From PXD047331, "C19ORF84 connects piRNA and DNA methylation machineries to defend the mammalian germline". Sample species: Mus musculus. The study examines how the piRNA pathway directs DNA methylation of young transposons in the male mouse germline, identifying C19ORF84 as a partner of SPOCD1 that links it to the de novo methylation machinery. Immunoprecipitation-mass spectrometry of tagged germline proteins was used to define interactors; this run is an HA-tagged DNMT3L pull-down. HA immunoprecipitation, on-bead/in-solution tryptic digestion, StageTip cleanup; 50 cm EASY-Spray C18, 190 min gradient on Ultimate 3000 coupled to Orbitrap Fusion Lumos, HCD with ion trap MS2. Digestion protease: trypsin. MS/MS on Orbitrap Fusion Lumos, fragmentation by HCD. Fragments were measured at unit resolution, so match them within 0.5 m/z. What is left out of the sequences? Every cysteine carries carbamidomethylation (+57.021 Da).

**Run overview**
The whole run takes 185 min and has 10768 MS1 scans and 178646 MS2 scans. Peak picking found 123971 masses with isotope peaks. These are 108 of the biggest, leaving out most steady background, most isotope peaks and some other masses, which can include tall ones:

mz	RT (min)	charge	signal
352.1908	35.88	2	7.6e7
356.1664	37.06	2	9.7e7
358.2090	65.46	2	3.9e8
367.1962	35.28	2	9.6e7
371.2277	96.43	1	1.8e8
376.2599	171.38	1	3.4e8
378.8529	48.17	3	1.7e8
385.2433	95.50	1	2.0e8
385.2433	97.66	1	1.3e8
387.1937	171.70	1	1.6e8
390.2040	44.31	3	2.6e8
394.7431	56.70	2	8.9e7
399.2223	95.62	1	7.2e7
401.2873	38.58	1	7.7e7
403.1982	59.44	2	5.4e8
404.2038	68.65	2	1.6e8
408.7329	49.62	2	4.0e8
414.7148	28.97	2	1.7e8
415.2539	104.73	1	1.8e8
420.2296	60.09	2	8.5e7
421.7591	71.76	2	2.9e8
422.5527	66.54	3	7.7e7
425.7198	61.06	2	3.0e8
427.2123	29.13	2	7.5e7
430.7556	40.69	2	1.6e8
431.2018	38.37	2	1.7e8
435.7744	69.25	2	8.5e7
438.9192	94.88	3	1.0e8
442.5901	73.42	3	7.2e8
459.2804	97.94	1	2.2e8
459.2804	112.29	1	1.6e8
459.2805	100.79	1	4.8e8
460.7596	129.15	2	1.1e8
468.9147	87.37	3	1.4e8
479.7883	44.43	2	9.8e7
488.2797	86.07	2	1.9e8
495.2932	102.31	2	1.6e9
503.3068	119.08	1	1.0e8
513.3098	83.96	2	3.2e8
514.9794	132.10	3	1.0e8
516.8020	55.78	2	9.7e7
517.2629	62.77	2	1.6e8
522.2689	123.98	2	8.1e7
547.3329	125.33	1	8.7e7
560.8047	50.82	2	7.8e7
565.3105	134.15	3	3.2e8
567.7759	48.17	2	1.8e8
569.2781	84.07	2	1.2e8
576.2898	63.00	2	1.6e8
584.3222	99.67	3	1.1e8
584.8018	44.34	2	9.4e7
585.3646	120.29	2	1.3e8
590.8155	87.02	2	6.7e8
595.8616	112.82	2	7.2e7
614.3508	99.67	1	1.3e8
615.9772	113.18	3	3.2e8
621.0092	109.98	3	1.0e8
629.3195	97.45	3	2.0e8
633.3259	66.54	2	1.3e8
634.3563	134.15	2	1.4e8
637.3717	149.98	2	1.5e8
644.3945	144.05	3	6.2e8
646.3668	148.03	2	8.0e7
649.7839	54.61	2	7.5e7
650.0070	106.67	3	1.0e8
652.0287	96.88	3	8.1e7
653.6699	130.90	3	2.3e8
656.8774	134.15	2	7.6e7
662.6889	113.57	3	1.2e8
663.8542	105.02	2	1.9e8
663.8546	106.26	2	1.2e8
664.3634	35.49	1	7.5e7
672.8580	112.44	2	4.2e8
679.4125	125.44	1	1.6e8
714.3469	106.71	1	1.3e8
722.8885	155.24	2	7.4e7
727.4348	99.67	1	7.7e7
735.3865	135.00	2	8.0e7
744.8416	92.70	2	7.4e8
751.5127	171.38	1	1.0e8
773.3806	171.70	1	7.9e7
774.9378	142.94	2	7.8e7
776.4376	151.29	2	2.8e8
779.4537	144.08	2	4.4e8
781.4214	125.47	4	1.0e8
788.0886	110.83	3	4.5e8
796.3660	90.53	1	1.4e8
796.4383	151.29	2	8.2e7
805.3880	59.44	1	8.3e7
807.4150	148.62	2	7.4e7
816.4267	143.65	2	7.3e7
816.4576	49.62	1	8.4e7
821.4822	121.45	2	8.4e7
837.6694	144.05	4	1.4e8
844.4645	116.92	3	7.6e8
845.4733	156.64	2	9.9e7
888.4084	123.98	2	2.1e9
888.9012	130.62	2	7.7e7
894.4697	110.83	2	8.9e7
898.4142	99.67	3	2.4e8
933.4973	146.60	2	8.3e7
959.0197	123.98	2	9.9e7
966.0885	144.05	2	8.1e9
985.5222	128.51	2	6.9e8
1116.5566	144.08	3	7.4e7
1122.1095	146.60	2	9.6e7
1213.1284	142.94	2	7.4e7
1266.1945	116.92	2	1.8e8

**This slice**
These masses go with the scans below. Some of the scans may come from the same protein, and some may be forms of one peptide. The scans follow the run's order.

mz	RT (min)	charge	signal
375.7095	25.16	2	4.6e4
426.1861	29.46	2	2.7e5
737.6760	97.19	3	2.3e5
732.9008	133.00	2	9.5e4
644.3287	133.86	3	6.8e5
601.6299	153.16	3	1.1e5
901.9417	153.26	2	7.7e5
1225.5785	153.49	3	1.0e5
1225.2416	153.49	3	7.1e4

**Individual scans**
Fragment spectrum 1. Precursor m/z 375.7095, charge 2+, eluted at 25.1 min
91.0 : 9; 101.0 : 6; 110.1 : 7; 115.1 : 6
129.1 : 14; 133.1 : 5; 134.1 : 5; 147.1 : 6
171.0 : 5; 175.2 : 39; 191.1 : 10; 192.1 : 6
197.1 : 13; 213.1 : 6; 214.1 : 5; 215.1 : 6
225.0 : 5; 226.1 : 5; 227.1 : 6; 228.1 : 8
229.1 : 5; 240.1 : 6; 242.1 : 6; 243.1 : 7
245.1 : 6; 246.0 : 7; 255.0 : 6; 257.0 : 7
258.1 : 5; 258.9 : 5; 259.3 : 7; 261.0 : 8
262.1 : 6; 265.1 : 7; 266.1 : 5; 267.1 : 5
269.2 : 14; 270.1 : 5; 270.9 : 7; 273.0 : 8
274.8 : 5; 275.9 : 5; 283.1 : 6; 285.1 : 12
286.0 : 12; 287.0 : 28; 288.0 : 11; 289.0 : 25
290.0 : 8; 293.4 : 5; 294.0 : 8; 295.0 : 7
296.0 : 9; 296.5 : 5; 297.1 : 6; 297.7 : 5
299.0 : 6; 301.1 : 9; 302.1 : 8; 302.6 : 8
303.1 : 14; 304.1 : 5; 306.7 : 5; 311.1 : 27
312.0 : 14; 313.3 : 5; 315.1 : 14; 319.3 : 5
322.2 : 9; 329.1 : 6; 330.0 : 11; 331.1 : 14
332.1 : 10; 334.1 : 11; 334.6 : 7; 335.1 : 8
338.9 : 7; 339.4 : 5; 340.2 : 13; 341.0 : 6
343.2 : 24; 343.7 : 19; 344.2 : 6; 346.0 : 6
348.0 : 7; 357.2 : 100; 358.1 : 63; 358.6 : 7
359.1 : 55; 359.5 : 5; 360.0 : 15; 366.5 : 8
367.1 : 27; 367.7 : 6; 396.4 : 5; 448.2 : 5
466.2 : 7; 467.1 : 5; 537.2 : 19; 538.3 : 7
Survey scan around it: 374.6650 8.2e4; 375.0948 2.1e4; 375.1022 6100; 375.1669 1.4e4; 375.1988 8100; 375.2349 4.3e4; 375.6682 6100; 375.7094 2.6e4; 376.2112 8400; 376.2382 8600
Putative peptide: unknown

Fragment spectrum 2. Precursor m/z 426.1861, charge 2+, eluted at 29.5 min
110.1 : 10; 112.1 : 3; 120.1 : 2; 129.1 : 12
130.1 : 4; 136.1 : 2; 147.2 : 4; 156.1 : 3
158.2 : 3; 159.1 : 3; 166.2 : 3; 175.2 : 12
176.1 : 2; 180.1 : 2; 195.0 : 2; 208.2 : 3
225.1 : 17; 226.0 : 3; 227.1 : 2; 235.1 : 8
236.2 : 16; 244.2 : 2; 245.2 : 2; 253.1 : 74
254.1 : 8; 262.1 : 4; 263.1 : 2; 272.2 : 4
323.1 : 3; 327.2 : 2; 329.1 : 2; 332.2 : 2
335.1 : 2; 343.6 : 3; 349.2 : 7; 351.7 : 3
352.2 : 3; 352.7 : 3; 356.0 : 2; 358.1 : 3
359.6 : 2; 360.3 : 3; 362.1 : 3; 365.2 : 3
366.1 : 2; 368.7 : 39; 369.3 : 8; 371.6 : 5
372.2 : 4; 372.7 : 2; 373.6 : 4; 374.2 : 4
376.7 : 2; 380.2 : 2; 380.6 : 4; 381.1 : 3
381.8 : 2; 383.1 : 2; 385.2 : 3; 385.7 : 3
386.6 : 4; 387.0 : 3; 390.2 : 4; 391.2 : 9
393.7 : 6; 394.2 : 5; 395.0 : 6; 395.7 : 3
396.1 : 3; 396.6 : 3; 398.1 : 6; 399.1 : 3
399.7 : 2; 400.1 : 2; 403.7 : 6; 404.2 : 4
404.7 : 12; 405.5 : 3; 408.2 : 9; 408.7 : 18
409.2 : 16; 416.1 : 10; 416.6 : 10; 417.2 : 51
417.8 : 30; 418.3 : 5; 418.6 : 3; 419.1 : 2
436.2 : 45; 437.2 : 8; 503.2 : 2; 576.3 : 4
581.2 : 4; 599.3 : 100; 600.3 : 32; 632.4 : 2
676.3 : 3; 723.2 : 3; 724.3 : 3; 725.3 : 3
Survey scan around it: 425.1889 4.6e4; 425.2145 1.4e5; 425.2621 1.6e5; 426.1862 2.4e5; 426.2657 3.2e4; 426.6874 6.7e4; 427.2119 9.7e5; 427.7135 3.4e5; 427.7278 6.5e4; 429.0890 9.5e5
Putative peptide: DHYSSSR 0.99
Protein: Protein CMSS1 (Cmss1, Q9CZT6)
Ion assignments:
mz,ion
175.2,y_1
262.1,y_2
349.2,y_3
436.2,y_4
599.3,y_5
368.7,y_6²⁺
253.1,b_2
416.1,b_3
503.2,b_4
158.2,y_1-NH3
244.2,y_2-H2O
332.2,y_3-NH3
235.1,b_2-H2O
398.1,b_3-H2O
225.1,a_2
417.2,parent-H2O²⁺
110.1,imm H
136.1,imm Y
437.2,y_4 isotope
600.3,y_5 isotope

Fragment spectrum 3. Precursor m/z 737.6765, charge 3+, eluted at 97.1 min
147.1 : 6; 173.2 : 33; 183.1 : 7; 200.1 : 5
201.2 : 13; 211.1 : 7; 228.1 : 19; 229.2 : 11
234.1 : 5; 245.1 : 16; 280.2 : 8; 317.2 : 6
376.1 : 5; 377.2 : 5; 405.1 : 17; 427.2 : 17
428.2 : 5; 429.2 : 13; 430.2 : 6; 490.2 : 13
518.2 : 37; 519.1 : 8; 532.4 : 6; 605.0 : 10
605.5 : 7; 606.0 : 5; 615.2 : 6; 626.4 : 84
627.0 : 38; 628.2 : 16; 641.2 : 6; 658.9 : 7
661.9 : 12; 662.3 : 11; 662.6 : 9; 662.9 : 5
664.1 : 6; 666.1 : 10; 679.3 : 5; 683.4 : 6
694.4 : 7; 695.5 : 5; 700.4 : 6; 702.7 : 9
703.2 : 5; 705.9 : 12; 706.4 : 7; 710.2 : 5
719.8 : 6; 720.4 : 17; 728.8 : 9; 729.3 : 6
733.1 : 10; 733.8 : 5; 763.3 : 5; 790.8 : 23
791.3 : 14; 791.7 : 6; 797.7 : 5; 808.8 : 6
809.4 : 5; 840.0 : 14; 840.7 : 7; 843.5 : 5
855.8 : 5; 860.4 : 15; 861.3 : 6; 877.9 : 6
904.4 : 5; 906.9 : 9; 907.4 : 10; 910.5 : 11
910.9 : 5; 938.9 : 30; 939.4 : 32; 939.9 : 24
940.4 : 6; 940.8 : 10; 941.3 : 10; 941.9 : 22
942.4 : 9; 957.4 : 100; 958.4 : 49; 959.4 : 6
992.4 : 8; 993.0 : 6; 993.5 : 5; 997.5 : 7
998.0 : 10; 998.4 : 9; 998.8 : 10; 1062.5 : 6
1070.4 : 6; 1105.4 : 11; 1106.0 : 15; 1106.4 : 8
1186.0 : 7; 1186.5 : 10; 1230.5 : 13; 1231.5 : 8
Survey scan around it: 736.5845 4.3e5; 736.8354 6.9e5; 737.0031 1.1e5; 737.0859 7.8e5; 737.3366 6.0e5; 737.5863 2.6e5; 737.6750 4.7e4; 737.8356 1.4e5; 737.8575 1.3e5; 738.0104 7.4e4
Putative peptide: no confident match

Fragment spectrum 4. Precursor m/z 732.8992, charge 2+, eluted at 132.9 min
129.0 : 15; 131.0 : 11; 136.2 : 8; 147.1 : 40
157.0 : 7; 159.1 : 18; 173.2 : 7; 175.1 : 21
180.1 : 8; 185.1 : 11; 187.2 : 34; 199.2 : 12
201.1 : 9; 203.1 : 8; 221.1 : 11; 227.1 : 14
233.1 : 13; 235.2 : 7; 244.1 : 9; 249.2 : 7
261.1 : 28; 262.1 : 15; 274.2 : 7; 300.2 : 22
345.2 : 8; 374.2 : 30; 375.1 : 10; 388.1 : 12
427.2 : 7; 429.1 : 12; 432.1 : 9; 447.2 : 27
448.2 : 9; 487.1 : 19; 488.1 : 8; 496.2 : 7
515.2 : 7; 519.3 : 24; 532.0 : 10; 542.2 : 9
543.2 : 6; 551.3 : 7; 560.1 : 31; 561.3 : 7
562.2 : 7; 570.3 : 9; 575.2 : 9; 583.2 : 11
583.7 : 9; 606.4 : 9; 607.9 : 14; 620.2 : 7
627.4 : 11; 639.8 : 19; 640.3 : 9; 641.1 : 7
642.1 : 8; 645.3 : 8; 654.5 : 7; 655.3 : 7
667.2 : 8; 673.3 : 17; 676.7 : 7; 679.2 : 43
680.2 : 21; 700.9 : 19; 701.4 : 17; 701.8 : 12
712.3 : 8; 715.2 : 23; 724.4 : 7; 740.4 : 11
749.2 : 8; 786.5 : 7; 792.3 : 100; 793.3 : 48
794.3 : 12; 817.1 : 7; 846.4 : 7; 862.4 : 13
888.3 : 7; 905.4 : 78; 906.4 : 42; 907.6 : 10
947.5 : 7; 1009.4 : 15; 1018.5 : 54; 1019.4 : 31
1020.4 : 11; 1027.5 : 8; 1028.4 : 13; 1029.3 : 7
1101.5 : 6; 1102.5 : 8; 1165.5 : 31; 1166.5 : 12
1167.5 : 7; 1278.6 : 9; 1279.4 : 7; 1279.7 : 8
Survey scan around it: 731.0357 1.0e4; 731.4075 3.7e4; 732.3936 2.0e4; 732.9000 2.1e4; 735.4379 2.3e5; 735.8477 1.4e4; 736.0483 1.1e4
Putative peptide: SVLM[Oxidation]LILCSSAVR 0.99
Protein: Protein CMSS1 (Cmss1, Q9CZT6)
Ion assignments:
mz,ion
175.1,y_1
274.2,y_2
345.2,y_3
432.1,y_4
519.3,y_5
679.2,y_6
792.3,y_7
905.4,y_8
1018.5,y_9
1165.5,y_10
583.2,y_10²⁺
1278.6,y_11
639.8,y_11²⁺
187.2,b_2
300.2,b_3
447.2,b_4
560.1,b_5
673.3,b_6
786.5,b_7
157.0,y_1-H2O
888.3,y_8-NH3
429.1,b_4-H2O
542.2,b_5-H2O
655.3,b_6-H2O
1102.5,b_10-H2O
159.1,a_2
645.3,a_6
448.2,b_4 isotope
561.3,b_5 isotope
680.2,y_6 isotope
793.3,y_7 isotope
906.4,y_8 isotope
1019.4,y_9 isotope
1166.5,y_10 isotope
1279.4,y_11 isotope

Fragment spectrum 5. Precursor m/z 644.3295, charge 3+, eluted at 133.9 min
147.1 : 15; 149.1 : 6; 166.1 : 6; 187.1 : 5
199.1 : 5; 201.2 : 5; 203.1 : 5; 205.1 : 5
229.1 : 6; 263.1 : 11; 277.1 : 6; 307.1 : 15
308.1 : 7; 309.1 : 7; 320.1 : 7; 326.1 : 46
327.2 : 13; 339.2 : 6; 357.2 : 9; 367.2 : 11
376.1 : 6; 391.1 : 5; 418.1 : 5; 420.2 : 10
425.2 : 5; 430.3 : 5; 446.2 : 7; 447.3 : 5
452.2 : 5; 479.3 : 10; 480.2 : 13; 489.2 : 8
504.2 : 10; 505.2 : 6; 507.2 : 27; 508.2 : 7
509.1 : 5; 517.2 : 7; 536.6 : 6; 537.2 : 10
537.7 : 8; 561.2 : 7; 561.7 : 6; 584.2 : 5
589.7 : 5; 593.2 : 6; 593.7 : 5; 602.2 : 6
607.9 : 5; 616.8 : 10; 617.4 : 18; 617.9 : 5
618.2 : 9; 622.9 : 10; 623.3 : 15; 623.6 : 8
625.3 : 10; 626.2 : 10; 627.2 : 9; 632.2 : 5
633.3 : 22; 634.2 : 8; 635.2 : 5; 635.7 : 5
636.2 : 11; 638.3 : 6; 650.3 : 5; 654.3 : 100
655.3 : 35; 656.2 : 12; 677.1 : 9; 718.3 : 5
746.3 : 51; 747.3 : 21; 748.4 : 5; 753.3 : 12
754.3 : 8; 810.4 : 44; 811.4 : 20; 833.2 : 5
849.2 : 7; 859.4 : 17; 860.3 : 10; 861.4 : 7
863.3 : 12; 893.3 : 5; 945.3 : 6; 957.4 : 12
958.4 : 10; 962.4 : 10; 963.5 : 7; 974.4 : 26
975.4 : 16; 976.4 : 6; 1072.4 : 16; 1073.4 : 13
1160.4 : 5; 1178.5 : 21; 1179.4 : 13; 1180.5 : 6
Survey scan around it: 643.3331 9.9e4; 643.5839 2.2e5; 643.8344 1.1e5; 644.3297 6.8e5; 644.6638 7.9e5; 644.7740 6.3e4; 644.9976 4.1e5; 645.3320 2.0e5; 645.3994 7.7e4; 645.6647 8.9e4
Putative peptide: KEVFELLDM[Oxidation]GVFSLCK 0.99
Protein: Protein CMSS1 (Cmss1, Q9CZT6)
Ion assignments:
mz,ion
147.1,y_1
307.1,y_2
420.2,y_3
507.2,y_4
654.3,y_5
753.3,y_6
810.4,y_7
957.4,y_8
1072.4,y_9
537.2,y_9²⁺
593.2,y_10²⁺
357.2,b_3
504.2,b_4
633.3,b_5
746.3,b_6
859.4,b_7
974.4,b_8
1178.5,b_10
489.2,y_4-H2O
636.2,y_5-H2O
339.2,b_3-H2O
508.2,y_4 isotope
634.2,b_5 isotope
655.3,y_5 isotope
747.3,b_6 isotope
811.4,y_7 isotope
860.3,b_7 isotope
975.4,b_8 isotope
1073.4,y_9 isotope
1179.4,b_10 isotope

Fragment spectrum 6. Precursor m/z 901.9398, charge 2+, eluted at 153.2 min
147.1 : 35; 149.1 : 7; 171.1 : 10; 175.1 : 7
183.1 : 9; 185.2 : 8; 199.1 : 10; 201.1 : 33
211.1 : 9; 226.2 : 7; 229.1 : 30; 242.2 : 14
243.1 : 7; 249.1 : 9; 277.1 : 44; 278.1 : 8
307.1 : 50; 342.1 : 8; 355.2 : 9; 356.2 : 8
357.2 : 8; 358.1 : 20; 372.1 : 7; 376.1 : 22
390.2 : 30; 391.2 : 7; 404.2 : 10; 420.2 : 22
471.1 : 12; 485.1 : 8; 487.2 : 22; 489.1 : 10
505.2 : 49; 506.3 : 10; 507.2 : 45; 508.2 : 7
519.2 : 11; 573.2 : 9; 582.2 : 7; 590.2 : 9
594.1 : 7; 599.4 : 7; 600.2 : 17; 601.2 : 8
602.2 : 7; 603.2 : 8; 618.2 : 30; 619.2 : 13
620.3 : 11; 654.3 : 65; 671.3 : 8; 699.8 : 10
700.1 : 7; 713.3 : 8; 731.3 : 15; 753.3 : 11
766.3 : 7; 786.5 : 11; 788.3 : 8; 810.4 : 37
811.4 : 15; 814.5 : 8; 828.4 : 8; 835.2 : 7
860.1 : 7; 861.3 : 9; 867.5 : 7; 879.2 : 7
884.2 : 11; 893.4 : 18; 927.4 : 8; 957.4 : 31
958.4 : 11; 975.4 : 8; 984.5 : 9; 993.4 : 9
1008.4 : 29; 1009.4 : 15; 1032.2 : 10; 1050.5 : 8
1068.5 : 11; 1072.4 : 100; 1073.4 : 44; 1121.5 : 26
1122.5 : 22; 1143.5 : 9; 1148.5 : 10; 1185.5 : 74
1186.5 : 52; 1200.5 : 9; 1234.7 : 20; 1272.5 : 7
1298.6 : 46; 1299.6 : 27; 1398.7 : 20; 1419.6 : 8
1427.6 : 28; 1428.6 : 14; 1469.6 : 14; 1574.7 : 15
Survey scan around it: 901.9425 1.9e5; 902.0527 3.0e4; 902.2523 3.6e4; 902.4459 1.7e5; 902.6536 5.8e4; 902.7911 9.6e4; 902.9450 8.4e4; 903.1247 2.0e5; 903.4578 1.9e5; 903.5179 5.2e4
Compared with scan 5, this peptide measures about 128.10 Da lighter. Shared peaks include that scan's y_2, y_3, y_4, y_5, y_6, y_7, y_8 and y_9. Shifted by that mass: scan 5's b_3 to 229.1 (b_2 here), b_4 to 376.1 (b_3 here), b_5 to 505.2 (b_4 here), b_6 to 618.2 (b_5 here), b_7 to 731.3 (b_6 here).
Putative peptide: EVFELLDM[Oxidation]GVFSLCK 0.99
Protein: Protein CMSS1 (Cmss1, Q9CZT6)
Ion assignments:
mz,ion
147.1,y_1
307.1,y_2
420.2,y_3
507.2,y_4
654.3,y_5
753.3,y_6
810.4,y_7
957.4,y_8
1072.4,y_9
1185.5,y_10
1298.6,y_11
1427.6,y_12
1574.7,y_13
229.1,b_2
376.1,b_3
505.2,b_4
618.2,b_5
731.3,b_6
993.4,b_8
1050.5,b_9
211.1,b_2-H2O
358.1,b_3-H2O
487.2,b_4-H2O
600.2,b_5-H2O
713.3,b_6-H2O
828.4,b_7-H2O
975.4,b_8-H2O
201.1,a_2
590.2,a_5
1121.5,a_10
506.3,b_4 isotope
508.2,y_4 isotope
619.2,b_5 isotope
811.4,y_7 isotope
958.4,y_8 isotope
1073.4,y_9 isotope
1186.5,y_10 isotope
1299.6,y_11 isotope
1428.6,y_12 isotope

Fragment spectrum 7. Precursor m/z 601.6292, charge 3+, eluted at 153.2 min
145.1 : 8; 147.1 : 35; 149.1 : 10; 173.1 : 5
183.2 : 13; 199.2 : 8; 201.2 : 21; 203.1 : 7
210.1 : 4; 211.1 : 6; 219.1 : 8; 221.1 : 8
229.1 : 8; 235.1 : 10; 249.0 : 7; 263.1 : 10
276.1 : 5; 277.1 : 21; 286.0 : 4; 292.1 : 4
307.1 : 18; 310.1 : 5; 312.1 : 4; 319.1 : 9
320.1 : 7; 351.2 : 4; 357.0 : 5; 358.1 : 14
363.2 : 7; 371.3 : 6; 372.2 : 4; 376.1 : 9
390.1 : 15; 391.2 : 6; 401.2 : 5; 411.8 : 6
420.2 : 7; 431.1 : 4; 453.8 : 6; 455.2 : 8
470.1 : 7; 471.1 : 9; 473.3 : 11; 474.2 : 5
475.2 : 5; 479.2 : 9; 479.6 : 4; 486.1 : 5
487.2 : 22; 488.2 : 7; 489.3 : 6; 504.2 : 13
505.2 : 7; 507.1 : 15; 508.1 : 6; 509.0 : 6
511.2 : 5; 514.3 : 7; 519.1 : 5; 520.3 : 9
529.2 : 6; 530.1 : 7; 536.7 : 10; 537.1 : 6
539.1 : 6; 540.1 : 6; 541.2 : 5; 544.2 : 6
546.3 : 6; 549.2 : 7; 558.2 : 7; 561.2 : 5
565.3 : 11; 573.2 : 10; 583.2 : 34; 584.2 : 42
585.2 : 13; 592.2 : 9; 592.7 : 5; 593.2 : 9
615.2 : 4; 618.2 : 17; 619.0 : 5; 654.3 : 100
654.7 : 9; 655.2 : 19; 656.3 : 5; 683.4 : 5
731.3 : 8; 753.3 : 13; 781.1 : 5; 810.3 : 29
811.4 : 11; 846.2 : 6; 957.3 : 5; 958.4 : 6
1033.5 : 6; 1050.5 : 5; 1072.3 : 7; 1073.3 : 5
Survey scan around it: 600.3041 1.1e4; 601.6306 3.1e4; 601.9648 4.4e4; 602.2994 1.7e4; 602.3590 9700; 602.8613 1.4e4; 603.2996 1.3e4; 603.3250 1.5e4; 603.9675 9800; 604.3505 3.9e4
Same neutral mass as scan 6, in a different charge state and at about the same time. Recurring here: scan 6's y_2, y_3, y_4, y_5, y_6, y_7, y_8 and y_9.
Putative peptide: EVFELLDM[Oxidation]GVFSLCK 0.99
Protein: Protein CMSS1 (Cmss1, Q9CZT6)
Ion assignments:
mz,ion
147.1,y_1
307.1,y_2
420.2,y_3
507.1,y_4
654.3,y_5
753.3,y_6
810.3,y_7
957.3,y_8
479.2,y_8²⁺
1072.3,y_9
536.7,y_9²⁺
229.1,b_2
376.1,b_3
618.2,b_5
731.3,b_6
1050.5,b_9
584.2,y_10-H2O²⁺
358.1,b_3-H2O
487.2,b_4-H2O
508.1,y_4 isotope
619.0,b_5 isotope
811.4,y_7 isotope
1073.3,y_9 isotope

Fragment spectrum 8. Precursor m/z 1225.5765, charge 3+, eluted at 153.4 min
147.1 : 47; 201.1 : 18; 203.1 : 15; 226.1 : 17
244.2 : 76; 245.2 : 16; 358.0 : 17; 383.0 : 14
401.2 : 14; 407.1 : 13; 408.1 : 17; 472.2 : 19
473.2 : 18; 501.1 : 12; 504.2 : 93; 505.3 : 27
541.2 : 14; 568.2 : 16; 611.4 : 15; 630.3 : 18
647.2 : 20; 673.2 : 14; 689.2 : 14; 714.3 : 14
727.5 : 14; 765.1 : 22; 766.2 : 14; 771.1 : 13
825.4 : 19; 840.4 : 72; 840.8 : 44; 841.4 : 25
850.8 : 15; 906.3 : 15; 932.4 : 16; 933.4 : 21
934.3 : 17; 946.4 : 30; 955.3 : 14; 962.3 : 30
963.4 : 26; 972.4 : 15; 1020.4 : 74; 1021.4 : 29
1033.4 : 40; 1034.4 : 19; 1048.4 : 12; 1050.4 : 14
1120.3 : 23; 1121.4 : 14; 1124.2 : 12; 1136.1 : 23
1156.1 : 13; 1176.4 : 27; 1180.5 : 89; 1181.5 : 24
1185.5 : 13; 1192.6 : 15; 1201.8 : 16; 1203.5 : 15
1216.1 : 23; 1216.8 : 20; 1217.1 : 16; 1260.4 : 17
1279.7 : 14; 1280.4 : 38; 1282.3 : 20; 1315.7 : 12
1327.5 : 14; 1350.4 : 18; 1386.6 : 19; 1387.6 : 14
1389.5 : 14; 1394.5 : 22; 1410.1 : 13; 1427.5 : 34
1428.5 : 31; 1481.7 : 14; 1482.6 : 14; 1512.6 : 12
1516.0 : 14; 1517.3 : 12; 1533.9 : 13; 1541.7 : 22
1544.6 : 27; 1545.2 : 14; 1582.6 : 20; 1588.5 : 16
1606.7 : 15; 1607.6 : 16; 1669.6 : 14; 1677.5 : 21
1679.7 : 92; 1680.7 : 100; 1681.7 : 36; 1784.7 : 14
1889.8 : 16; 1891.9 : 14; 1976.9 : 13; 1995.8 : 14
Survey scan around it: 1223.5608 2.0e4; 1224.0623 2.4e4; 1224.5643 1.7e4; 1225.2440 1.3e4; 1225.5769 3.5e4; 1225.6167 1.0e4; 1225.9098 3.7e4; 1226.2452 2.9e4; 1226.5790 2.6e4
Putative peptide: ITSEQAM[Oxidation]QDPYFLEDPLPTSDVFAGCQIPYPK at M+1 0.99
Protein: Cyclin-dependent kinase 8 (Cdk8, Q8R3L8)
Ion assignments:
mz,ion
147.1,y_1
244.2,y_2
407.1,y_3
504.2,y_4
962.3,y_8
1033.4,y_9
1180.5,y_10
1279.7,y_11
1394.5,y_12
1481.7,y_13
1582.6,y_14
1679.7,y_15
840.4,y_15²⁺
1889.8,y_17
1124.2,y_20²⁺
1327.5,y_23²⁺
630.3,b_6
1020.4,b_9
1280.4,b_11
1427.5,b_12
1669.6,b_14
1784.7,b_15
541.2,b_5-H2O
932.4,b_16-H2O²⁺
1512.6,a_13
505.3,y_4 isotope
1021.4,b_9 isotope
1034.4,y_9 isotope
1181.5,y_10 isotope
1428.5,b_12 isotope
1482.6,y_13 isotope
1680.7,y_15 isotope

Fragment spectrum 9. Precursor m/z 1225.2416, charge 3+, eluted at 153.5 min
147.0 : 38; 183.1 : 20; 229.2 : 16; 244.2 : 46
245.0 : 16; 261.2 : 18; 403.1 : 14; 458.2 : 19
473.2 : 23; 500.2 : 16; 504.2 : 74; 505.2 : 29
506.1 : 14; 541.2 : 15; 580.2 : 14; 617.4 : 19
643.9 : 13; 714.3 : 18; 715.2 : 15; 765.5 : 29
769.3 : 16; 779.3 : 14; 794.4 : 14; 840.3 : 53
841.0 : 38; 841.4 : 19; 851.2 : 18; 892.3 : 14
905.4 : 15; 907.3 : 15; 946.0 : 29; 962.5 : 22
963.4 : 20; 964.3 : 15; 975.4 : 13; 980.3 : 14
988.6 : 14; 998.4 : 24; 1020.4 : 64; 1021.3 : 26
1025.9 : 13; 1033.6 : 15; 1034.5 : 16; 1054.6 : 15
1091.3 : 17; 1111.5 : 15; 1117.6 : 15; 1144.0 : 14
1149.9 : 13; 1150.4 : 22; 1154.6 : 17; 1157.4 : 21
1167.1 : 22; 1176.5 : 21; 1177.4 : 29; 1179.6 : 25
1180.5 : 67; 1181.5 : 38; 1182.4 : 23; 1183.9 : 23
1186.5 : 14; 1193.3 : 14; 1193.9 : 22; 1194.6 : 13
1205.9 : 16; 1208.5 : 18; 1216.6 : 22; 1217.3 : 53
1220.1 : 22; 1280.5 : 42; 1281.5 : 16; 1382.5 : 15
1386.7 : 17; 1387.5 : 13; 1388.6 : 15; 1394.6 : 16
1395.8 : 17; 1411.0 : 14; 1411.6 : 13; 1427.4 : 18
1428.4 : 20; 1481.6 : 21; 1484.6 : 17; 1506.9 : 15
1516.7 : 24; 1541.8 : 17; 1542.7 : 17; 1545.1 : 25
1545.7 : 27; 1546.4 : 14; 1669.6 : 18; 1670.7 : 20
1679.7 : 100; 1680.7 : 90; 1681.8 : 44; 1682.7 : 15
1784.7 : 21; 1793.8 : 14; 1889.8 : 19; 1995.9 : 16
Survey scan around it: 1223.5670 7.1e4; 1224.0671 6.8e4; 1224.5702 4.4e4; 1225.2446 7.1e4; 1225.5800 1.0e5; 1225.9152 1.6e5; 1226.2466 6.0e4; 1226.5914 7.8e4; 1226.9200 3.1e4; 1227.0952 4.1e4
Putative peptide: ITSEQAM[Oxidation]QDPYFLEDPLPTSDVFAGCQIPYPK 0.99
Protein: Cyclin-dependent kinase 8 (Cdk8, Q8R3L8)
Ion assignments:
mz,ion
147.0,y_1
244.2,y_2
504.2,y_4
617.4,y_5
905.4,y_7
962.5,y_8
1033.6,y_9
1180.5,y_10
1394.6,y_12
1481.6,y_13
1679.7,y_15
840.3,y_15²⁺
1889.8,y_17
1020.4,b_9
1117.6,b_10
1280.5,b_11
1669.6,b_14
1784.7,b_15
998.4,b_17²⁺
541.2,b_5-H2O
403.1,a_4
505.2,y_4 isotope
1021.3,b_9 isotope
1181.5,y_10 isotope
1281.5,b_11 isotope
1670.7,b_14 isotope
1680.7,y_15 isotope

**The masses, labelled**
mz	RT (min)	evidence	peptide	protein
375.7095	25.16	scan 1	unlabelled	-
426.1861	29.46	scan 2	DHYSSSR	Cmss1
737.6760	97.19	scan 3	unlabelled	-
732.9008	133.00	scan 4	SVLM[Oxidation]LILCSSAVR	Cmss1
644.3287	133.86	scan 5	KEVFELLDM[Oxidation]GVFSLCK	Cmss1
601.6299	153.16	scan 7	EVFELLDM[Oxidation]GVFSLCK	Cmss1
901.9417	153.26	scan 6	EVFELLDM[Oxidation]GVFSLCK	Cmss1
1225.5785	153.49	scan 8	ITSEQAM[Oxidation]QDPYFLEDPLPTSDVFAGCQIPYPK at M+1	Cdk8
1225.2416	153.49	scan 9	ITSEQAM[Oxidation]QDPYFLEDPLPTSDVFAGCQIPYPK	Cdk8

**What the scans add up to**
- Scans 2, 4, 5, 6 and 7: 4 peptides of Protein CMSS1 (Cmss1, Q9CZT6). These scans cover residues 98-104, 152-164 and 252-267 of its 276 residues.